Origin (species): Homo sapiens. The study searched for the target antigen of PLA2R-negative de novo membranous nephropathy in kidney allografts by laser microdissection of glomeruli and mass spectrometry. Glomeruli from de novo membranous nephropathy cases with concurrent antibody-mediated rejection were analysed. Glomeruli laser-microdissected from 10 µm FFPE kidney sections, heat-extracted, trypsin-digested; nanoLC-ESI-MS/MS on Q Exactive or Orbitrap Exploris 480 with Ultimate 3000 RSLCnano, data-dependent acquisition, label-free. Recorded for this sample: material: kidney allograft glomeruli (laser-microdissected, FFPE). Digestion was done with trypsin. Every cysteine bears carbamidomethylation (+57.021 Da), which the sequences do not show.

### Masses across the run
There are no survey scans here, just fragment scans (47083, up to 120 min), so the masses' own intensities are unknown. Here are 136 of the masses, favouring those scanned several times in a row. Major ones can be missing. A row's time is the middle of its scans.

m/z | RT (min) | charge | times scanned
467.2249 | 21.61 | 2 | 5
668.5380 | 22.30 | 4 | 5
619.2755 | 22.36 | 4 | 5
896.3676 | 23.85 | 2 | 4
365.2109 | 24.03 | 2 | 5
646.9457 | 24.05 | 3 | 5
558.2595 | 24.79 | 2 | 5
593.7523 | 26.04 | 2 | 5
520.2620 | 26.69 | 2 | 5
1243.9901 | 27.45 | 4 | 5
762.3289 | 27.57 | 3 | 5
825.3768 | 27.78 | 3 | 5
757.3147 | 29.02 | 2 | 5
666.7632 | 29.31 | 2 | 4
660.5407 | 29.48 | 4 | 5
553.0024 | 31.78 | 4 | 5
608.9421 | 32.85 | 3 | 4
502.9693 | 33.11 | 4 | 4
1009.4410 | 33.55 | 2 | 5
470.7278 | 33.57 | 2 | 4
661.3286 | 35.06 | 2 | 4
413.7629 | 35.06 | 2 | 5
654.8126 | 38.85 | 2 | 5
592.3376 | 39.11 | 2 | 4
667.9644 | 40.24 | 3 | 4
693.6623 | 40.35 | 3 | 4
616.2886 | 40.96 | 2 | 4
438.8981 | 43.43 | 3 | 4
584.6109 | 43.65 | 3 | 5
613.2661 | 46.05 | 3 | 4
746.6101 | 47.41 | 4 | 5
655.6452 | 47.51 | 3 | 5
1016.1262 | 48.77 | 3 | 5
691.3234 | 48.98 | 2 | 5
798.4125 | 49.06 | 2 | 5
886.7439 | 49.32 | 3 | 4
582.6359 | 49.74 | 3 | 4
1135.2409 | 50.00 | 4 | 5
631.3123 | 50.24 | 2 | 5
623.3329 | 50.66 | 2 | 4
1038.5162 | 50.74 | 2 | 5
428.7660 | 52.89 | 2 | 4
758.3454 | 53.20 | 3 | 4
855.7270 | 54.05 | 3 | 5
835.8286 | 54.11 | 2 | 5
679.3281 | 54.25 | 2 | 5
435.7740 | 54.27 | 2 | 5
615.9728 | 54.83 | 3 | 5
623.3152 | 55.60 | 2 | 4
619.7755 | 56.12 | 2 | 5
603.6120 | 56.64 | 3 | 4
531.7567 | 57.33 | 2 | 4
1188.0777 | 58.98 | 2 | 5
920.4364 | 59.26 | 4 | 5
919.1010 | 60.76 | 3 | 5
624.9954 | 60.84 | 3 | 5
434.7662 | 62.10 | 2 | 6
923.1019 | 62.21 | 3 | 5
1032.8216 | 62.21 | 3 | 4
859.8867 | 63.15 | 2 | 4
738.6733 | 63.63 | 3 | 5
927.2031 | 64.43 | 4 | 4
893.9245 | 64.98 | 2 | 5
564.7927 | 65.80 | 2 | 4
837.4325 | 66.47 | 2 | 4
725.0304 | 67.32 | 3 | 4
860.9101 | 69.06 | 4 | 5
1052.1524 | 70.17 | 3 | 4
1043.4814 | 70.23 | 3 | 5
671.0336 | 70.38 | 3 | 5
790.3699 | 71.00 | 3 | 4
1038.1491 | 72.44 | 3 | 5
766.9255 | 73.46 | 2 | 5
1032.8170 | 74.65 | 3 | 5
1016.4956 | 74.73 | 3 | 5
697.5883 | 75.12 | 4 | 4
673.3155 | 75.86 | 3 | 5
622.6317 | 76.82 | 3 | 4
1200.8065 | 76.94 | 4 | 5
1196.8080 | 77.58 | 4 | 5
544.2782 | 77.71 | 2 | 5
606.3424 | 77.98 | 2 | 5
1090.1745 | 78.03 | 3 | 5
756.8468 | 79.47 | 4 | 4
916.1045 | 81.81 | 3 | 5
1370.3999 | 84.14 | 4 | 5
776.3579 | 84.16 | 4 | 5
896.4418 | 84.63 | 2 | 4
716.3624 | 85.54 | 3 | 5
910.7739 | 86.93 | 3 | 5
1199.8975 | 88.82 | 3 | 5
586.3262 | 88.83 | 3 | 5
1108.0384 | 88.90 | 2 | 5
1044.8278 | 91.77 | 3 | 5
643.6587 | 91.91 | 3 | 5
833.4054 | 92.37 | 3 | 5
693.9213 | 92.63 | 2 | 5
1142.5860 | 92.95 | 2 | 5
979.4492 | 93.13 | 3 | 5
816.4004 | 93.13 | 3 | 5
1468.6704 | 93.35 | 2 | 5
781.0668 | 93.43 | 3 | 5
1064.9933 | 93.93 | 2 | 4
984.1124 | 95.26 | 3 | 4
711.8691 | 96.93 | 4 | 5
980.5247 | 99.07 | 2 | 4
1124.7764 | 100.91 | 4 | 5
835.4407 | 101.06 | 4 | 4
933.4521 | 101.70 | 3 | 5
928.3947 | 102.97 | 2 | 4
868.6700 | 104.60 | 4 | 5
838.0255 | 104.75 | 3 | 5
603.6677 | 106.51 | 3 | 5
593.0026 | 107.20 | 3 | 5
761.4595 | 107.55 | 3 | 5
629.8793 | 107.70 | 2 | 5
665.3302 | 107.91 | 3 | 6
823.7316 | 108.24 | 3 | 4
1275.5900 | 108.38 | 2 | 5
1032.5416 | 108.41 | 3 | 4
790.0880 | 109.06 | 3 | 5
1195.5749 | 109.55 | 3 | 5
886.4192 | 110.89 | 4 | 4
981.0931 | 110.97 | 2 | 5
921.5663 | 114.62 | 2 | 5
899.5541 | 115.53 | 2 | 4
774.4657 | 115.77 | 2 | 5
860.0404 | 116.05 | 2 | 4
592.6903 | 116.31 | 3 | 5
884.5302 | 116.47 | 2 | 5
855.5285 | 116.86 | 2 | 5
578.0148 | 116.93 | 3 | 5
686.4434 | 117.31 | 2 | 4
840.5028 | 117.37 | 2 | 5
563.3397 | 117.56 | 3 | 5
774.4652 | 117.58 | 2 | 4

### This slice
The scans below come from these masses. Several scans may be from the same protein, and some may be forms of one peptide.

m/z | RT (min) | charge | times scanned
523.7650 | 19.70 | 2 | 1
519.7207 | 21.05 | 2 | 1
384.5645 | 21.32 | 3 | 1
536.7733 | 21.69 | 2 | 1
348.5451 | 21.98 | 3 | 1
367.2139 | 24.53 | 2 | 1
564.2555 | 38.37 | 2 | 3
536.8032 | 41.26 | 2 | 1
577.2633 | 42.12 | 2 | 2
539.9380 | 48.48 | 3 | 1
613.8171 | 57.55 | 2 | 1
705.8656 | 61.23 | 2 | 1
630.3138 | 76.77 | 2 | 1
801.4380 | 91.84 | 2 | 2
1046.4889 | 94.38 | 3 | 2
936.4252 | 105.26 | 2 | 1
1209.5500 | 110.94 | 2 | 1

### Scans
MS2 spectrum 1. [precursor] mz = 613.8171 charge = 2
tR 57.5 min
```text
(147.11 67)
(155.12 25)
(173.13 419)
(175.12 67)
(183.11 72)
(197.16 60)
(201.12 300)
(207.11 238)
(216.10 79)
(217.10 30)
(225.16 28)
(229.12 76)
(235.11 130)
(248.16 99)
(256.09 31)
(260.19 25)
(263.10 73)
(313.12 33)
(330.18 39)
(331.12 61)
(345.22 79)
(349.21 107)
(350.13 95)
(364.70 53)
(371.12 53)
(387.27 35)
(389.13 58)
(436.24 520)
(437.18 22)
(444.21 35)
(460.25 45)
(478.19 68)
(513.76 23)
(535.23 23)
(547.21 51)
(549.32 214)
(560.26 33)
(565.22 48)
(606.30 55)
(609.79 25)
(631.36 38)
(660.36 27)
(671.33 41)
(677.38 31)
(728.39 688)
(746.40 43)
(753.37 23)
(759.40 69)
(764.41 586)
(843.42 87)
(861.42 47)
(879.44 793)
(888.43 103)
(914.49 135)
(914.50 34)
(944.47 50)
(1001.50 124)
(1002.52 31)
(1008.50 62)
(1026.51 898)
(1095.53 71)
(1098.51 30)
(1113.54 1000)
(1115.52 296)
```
Peak identities: 1113.54 (y10), 1026.51 (y9), 879.44 (y8), 764.41 (y7), 436.24 (y4), 173.13 (a2), 201.12 (b2), 207.11 (internal SF-CO), 549.32 (y5), 235.11 (internal SF), 349.21 (y3), 248.16 (y2), 350.13 (internal SFD), 216.10 (internal SQ), 263.10 (internal FD), 183.11 (b2-H2O), 1095.53 (y10-H2O), 478.19 (internal FDSQ), 147.11 (y1), 1008.50 (y9-H2O), 331.12 (internal DSQ), 861.42 (y8-H2O), 746.40 (y7-H2O), 330.18 (b3-H2O), 444.21 (internal DSQI), 313.12 (internal DSQ-H2O), 677.38 (y6), 217.10 (internal SF-H2O), 660.36 (y6-NH3), 513.76 (y9(2+))
Candidates:
1. ISFDSQISTTK [high, 99%]
From: Laminin subunit alpha-5 (LAMA5, O15230)

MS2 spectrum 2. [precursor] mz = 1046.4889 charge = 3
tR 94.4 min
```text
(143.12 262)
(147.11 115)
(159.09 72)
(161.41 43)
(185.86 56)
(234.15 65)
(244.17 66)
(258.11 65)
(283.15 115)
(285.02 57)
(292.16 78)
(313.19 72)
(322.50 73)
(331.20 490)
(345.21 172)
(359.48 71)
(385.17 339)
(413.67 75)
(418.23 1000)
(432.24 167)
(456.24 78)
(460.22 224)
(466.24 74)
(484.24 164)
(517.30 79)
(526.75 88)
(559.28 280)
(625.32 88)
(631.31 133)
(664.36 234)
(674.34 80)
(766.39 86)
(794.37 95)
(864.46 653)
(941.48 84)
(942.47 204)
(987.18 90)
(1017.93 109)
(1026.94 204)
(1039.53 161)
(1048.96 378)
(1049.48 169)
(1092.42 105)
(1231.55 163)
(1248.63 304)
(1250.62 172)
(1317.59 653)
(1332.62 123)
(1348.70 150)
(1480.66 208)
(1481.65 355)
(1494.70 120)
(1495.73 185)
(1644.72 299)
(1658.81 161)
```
Peak identities: no assignments
Candidates: no reliable match

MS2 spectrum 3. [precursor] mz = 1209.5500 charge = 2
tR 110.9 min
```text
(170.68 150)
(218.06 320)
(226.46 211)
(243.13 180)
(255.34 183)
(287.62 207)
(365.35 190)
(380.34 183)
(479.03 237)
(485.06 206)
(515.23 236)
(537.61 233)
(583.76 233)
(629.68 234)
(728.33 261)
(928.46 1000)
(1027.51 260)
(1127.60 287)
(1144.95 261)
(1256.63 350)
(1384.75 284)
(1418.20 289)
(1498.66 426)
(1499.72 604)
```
Peak identities: 928.46 (y7), 218.06 (b2), 728.33 (y5), 1027.51 (y8)
Candidates:
1. GCIEMDTLNEEVVSLYNFER [low, 60%]
From: Laminin subunit alpha-5 (LAMA5, O15230), if the peptide is right

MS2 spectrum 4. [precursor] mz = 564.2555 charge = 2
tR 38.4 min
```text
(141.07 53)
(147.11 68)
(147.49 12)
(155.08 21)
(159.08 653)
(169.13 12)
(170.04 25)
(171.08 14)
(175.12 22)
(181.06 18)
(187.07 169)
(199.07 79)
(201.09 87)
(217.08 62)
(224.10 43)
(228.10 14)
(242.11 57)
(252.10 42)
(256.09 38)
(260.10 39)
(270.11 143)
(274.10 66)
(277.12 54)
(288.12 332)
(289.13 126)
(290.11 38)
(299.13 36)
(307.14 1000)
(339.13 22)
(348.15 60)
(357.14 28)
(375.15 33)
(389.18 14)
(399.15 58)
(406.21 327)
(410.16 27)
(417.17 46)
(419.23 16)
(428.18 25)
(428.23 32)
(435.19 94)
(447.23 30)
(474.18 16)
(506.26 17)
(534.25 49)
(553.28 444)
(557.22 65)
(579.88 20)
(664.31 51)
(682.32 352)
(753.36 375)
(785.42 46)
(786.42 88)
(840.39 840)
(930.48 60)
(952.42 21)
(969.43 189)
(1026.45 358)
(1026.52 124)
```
Peak identities: 307.14 (y2), 840.39 (y7), 159.08 (b2), 553.28 (y4), 753.36 (y6), 1026.45 (y9), 682.32 (y5), 288.12 (b3), 406.21 (y3), 969.43 (y8), 187.07 (internal GE), 270.11 (b3-H2O), 289.13 (y2-H2O), 435.19 (internal SAEF), 201.09 (internal AE), 199.07 (internal ES-H2O), 147.11 (y1), 274.10 (internal GES), 557.22 (b6-H2O), 217.08 (internal ES), 348.15 (internal AEF), 277.12 (internal EF), 141.07 (b2-H2O), 664.31 (y5-H2O), 256.09 (internal GES-H2O), 290.11 (y2-NH3), 375.15 (b4), 447.23 (internal AEFV), 357.14 (b4-H2O), 428.18 (b5-H2O)
Candidates:
1. TGESAEFVCK [high, 99%]
From: Complement factor H-related protein 1 (CFHR1, Q03591)

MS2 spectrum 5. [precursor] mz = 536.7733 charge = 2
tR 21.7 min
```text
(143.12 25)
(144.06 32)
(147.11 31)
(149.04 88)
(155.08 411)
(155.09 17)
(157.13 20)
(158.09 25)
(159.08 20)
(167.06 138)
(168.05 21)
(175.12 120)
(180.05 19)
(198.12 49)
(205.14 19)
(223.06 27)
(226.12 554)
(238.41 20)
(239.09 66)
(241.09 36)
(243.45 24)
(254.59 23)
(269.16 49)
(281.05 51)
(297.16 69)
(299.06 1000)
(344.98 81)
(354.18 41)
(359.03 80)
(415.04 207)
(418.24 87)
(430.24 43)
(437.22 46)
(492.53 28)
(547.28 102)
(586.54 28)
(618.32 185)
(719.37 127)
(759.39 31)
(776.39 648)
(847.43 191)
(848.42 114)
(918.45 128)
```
Peak identities: 776.39 (y8), 226.12 (b3), 155.08 (b2), 847.43 (y9), 618.32 (y6), 918.45 (y10), 719.37 (y7), 175.12 (y1), 547.28 (y5), 418.24 (y4), 297.16 (b4), 198.12 (a3), 269.16 (a4), 437.22 (b6-H2O), 354.18 (b5), 158.09 (y1-NH3), 159.08 (internal GT)
Candidates:
1. (+26.02)-AGAAGTAEATAR [fairly high, 85%]
From: Basal cell adhesion molecule (BCAM, P50895)

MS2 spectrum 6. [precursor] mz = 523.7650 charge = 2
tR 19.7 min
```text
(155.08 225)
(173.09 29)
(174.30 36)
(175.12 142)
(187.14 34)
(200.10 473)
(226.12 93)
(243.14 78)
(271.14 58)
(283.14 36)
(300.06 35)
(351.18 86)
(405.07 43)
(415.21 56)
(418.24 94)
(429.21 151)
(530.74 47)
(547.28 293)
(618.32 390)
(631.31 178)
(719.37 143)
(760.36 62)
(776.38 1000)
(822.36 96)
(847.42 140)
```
Compared with scan 5, the neutral mass is about 26.02 Da lighter. The peaks in common include scan 5's y1, y4, y5, y6, y7, y8 and y9. Moved by the same mass: that scan's b3 to 200.10, b4 to 271.14.
Peak identities: 776.38 (y8), 200.10 (b3), 618.32 (y6), 547.28 (y5), 155.08 (internal TA-H2O), 429.21 (b6), 719.37 (y7), 175.12 (y1), 847.42 (y9), 418.24 (y4), 351.18 (y7-H2O(2+)), 243.14 (a4), 271.14 (b4), 415.21 (y9-H2O(2+)), 173.09 (internal TA)
Candidates:
1. AGAAGTAEATAR [high, 99%]
From: Basal cell adhesion molecule (BCAM, P50895)

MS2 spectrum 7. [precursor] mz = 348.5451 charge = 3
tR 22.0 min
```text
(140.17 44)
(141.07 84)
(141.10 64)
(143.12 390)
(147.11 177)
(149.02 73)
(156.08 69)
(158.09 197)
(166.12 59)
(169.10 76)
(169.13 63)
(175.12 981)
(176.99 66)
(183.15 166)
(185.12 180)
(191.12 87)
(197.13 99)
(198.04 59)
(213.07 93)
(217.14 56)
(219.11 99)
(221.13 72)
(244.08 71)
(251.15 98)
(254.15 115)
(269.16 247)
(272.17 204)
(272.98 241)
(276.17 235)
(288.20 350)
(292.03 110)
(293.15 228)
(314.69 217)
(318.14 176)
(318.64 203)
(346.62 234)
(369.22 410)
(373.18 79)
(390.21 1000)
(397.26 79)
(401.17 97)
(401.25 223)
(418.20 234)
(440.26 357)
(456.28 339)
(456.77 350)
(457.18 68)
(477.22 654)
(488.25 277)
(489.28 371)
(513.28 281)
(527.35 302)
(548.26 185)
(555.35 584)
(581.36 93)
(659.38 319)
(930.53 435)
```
Peak identities: 390.21 (y3), 175.12 (y1), 555.35 (b5), 930.53 (y8), 489.28 (y4), 456.77 (y8-H2O(2+)), 456.28 (b4), 659.38 (y6), 527.35 (a5), 401.25 (y7(2+)), 158.09 (y1-NH3), 373.18 (y3-NH3)
Candidates:
1. IEK(+14.02)AVVSQR [fairly high, 90%]
From: Endoplasmin (HSP90B1, P14625)

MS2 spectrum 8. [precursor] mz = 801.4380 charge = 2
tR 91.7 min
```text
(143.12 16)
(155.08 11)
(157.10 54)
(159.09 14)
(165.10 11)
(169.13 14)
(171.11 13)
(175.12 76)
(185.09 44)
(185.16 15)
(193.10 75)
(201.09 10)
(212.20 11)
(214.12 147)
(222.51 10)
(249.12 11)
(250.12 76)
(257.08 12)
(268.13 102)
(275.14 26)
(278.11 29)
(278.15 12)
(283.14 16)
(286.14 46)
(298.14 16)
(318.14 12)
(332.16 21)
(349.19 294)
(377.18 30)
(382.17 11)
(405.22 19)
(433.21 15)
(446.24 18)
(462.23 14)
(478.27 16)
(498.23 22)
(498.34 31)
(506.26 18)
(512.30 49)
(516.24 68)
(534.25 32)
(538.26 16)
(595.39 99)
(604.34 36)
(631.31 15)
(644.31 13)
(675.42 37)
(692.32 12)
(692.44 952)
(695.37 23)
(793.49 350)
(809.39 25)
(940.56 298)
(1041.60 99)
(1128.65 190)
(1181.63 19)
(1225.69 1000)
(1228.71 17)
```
Peak identities: 1225.69 (y11), 692.44 (y6), 793.49 (y7), 940.56 (y8), 349.19 (a4), 1128.65 (y10), 214.12 (b3), 268.13 (internal PST-H2O), 595.39 (y5), 175.12 (y1), 157.10 (b2), 512.30 (y9-H2O(2+)), 286.14 (internal PST), 185.09 (internal PS), 675.42 (y6-NH3), 604.34 (y11-H2O(2+)), 534.25 (internal PSTFT), 498.34 (y4), 377.18 (b4), 278.11 (internal GGY), 809.39 (b8), 433.21 (internal PSTF), 631.31 (internal PSTFTP), 318.14 (internal GYP), 249.12 (internal TF)
Candidates:
1. VGGYPSTFTPPPLLR [high, 99%]
From: Laminin subunit alpha-5 (LAMA5, O15230)

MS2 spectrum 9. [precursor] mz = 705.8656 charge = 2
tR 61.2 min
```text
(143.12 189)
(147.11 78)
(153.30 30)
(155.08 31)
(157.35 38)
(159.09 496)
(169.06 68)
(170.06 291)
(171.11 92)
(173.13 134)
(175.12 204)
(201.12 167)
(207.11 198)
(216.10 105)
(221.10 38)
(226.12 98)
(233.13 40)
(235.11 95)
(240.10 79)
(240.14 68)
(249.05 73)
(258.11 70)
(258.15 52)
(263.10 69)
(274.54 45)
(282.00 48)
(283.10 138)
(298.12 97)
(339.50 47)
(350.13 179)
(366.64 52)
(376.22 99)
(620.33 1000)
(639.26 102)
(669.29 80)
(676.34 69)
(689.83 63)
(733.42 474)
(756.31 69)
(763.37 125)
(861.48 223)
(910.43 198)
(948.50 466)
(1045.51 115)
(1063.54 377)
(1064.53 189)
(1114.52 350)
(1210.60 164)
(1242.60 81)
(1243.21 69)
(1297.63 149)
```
Against scan 1, this peptide measures about 184.10 Da heavier. Shared peaks include that scan's b2. Moved by the same mass: that scan's y4 to 620.33 (y5 here), y5 to 733.42 (y6 here), y6 to 861.48 (y7 here), y7 to 948.50 (y8 here), y8 to 1063.54 (y9 here).
Peak identities: 620.33 (y5), 733.42 (y6), 948.50 (y8), 1063.54 (y9), 861.48 (y7), 175.12 (y1), 207.11 (internal SF-CO), 350.13 (internal SFD), 201.12 (b2), 1210.60 (y10), 1297.63 (y11), 173.13 (a2), 216.10 (internal SQ), 235.11 (internal SF), 263.10 (internal FD), 240.14 (internal TK(+27.99)-H2O), 258.15 (internal TK(+27.99))
Candidates:
1. ISFDSQISTTK(+27.99)R [fairly high, 90%]
From: Laminin subunit alpha-5 (LAMA5, O15230)

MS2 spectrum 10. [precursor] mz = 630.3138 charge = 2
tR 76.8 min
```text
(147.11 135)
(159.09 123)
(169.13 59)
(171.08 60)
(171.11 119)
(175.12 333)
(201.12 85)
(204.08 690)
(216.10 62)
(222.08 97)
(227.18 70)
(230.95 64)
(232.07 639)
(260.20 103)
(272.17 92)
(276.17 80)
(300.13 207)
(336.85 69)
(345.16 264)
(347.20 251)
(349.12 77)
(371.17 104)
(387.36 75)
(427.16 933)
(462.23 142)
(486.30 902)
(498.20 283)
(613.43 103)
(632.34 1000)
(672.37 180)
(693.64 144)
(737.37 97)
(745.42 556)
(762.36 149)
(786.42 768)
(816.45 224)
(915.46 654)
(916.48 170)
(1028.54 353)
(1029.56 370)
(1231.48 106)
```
Peak identities: 486.30 (y4), 786.42 (y6), 204.08 (a2), 915.46 (y7), 232.07 (b2), 1028.54 (y8), 175.12 (y1), 345.16 (b3), 672.37 (y5), 159.09 (imm W), 276.17 (y2)
Candidates:
1. CALENWPLTR [high, 99%]
From: Somatomedin-B and thrombospondin type-1 domain-containing protein (SBSPON, Q8IVN8)

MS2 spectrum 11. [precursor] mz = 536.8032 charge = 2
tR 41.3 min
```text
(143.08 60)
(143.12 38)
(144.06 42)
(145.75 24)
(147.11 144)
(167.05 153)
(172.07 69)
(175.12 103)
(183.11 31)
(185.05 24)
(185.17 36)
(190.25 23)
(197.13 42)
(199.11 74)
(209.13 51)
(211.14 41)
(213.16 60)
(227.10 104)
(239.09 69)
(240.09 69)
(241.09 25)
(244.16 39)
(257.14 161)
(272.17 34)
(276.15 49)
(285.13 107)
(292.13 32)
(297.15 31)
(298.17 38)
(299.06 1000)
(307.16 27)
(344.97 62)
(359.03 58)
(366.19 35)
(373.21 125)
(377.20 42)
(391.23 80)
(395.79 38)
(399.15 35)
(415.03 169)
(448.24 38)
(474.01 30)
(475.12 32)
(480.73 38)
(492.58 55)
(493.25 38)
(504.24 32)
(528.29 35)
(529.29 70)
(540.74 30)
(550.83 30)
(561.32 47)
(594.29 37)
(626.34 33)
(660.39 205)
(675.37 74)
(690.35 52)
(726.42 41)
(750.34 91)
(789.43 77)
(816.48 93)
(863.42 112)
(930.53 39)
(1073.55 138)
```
Peak identities: 660.39 (y6), 147.11 (y1), 816.48 (y8), 240.09 (b3-NH3), 143.08 (b2), 276.15 (y2), 561.32 (y5), 377.20 (y3), 930.53 (y9), 448.24 (y4), 528.29 (p-NH3(2+))
Candidates:
1. AANGVVLATEK [high, 99%]
From: Proteasome subunit alpha type-2 (PSMA2, P25787)

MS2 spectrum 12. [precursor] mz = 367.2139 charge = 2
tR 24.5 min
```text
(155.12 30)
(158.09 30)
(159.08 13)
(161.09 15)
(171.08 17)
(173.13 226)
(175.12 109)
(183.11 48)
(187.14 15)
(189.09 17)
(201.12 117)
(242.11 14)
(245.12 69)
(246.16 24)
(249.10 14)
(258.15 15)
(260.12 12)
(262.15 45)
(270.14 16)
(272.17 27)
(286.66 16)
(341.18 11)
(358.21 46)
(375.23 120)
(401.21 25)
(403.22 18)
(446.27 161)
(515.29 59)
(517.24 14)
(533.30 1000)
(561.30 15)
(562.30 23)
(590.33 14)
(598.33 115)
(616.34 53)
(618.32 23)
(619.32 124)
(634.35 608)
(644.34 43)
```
Peak identities: 533.30 (y5), 634.35 (y6), 173.13 (a2), 446.27 (y4), 375.23 (y3), 201.12 (b2), 175.12 (y1), 245.12 (y2-NH3), 515.29 (y5-H2O), 616.34 (y6-H2O), 183.11 (b2-H2O), 358.21 (p-H2O(2+)), 262.15 (y2), 158.09 (y1-NH3), 171.08 (internal TS-H2O), 189.09 (internal TS), 270.14 (b3-H2O), 258.15 (y5-H2O(2+)), 161.09 (internal TS-CO), 242.11 (internal TSA-H2O), 159.08 (internal SA), 260.12 (internal TSA), 341.18 (b4-H2O)
Candidates:
1. VTSALSR [high, 99%]
From: Basal cell adhesion molecule (BCAM, P50895)

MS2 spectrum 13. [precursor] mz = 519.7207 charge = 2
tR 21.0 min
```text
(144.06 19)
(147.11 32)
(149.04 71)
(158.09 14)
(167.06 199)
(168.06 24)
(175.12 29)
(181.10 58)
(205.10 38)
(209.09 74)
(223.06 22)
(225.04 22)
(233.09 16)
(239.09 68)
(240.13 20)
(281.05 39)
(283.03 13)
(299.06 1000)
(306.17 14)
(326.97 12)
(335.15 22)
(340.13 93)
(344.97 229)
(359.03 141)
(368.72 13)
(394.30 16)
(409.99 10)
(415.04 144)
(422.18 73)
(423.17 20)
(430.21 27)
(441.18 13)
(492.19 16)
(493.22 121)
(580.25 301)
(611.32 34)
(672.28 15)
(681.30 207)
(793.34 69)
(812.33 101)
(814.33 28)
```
Peak identities: 580.25 (y5), 681.30 (y6), 493.22 (y4), 812.33 (y7), 340.13 (b3-H2O), 209.09 (b2-H2O), 422.18 (y3), 175.12 (y1), 335.15 (y2), 158.09 (y1-NH3), 441.18 (b4-H2O)
Candidates:
1. EPMTSASCR [high, 99%]
From: Secreted Ly-6/uPAR-related protein 1 (SLURP1, P55000)

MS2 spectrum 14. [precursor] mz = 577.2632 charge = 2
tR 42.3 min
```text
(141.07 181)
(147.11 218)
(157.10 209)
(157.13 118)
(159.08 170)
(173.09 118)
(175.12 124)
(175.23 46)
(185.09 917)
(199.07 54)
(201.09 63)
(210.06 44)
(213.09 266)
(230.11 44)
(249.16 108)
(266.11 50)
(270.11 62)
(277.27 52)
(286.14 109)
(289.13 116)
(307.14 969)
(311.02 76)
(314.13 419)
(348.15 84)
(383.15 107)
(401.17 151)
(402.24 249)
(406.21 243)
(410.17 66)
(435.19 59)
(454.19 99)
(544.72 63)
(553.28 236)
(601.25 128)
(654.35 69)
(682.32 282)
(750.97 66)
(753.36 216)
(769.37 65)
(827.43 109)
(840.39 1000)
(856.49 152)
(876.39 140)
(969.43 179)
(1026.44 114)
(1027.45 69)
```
Compared with scan 4, this peptide measures about 26.02 Da heavier. Recurring here: scan 4's y1, y2, y3, y4, y5, y6, y7 and y8. Shifted by that mass: scan 4's b2 to 185.09, b3 to 314.13, b4 to 401.17.
Peak identities: 840.39 (y7), 307.14 (y2), 185.09 (b2), 314.13 (b3), 682.32 (y5), 406.21 (y3), 553.28 (y4), 147.11 (y1), 753.36 (y6), 157.10 (a2), 141.07 (internal SA-H2O), 969.43 (y8), 159.08 (internal SA), 401.17 (b4), 601.25 (b6), 173.09 (internal AE-CO), 289.13 (y2-H2O), 286.14 (a3), 383.15 (b4-H2O), 454.19 (b5-H2O), 348.15 (internal AEF), 201.09 (internal AE), 435.19 (internal SAEF)
Candidates:
1. (+26.02)-TGESAEFVCK [fairly high, 90%]
From: Complement factor H-related protein 1 (CFHR1, Q03591)

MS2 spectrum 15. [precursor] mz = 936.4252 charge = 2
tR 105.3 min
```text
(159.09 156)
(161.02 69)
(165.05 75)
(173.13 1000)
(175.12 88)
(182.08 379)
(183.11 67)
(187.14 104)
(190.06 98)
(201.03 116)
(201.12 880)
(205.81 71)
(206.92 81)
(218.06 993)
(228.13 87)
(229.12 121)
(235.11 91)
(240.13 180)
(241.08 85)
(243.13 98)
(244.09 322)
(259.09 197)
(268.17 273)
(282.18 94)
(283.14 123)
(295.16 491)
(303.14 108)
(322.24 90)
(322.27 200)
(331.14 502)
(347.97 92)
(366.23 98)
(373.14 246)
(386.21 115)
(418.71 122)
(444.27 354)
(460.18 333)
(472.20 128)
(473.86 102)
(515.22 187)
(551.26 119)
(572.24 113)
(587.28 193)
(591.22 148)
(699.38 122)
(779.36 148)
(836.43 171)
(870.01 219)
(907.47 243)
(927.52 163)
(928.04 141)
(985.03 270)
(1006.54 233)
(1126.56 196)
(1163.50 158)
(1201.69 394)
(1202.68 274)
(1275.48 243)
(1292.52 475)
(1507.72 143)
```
Peak identities: 218.06 (b2), 331.14 (b3), 295.16 (y2), 1292.52 (b11), 182.08 (y1), 460.18 (b4), 373.14 (internal NEE), 1275.48 (b11-NH3), 591.22 (b5), 472.20 (internal NEEV), 303.14 (a3), 190.06 (a2)
Candidates:
1. GCIEMDTLNEEVVSLY [fairly high, 90%]
From: Laminin subunit alpha-5 (LAMA5, O15230)

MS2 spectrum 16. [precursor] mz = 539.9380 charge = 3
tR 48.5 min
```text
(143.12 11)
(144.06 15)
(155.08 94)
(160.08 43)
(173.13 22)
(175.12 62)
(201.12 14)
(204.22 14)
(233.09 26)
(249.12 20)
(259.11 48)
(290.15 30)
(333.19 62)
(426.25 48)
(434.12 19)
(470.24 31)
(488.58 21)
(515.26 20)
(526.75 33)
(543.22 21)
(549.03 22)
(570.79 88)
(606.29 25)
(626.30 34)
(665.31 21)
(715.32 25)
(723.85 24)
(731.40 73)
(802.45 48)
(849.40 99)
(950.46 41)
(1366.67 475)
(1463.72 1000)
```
Peak identities: no assignments
Candidates: not identified

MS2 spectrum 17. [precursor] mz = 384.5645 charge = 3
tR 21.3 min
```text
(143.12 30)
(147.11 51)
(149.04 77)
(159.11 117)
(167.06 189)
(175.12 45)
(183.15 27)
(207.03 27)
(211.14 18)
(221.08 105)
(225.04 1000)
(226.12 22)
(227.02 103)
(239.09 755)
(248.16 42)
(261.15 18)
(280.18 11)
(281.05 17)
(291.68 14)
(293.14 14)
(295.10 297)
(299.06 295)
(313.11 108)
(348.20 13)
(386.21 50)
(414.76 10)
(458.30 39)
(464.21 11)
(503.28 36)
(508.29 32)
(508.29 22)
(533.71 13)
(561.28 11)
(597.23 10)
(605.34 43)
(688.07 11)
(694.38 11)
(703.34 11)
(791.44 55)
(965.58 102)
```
Peak identities: 159.11 (a2), 965.58 (y8), 791.44 (b7), 147.11 (y1), 248.16 (y2), 458.30 (y4), 694.38 (b6), 414.76 (y7(2+))
Candidates:
1. SVHK(+14.02)VEPITK [very low, 30%]
2. SVHKVE(+14.02)PITK [very low, 5%]
From: Proteasome subunit alpha type-2 (PSMA2, P25787), if the peptide is right

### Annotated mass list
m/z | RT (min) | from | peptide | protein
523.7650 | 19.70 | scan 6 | AGAAGTAEATAR | BCAM
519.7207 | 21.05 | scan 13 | EPMTSASCR | SLURP1
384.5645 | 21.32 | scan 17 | SVHK(+14.02)VEPITK (only a guess) | PSMA2, if the peptide is right
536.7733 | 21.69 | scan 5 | (+26.02)-AGAAGTAEATAR | BCAM
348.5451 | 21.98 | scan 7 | IEK(+14.02)AVVSQR | HSP90B1
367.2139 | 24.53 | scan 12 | VTSALSR | BCAM
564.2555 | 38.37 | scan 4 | TGESAEFVCK | CFHR1
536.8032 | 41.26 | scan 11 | AANGVVLATEK | PSMA2
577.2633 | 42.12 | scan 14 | (+26.02)-TGESAEFVCK | CFHR1
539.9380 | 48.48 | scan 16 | unassigned | -
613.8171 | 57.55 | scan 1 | ISFDSQISTTK | LAMA5
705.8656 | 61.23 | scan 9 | ISFDSQISTTK(+27.99)R | LAMA5
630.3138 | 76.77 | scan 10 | CALENWPLTR | SBSPON
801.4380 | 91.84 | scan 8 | VGGYPSTFTPPPLLR | LAMA5
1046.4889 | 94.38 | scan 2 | unassigned | -
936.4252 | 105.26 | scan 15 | GCIEMDTLNEEVVSLY | LAMA5
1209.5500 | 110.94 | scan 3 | GCIEMDTLNEEVVSLYNFER (uncertain) | LAMA5, if the peptide is right

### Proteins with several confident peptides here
- Scans 1, 8, 9 and 15: 4 peptides of Laminin subunit alpha-5 (LAMA5, O15230). These scans cover residues 2878-2892, 2898-2913 and 2954-2965 of its 3695 residues. Scan 3 may belong here too.
- Scans 5, 6 and 12: 2 peptides of Basal cell adhesion molecule (BCAM, P50895). These scans cover residues 129-140 and 511-517 of its 628 residues.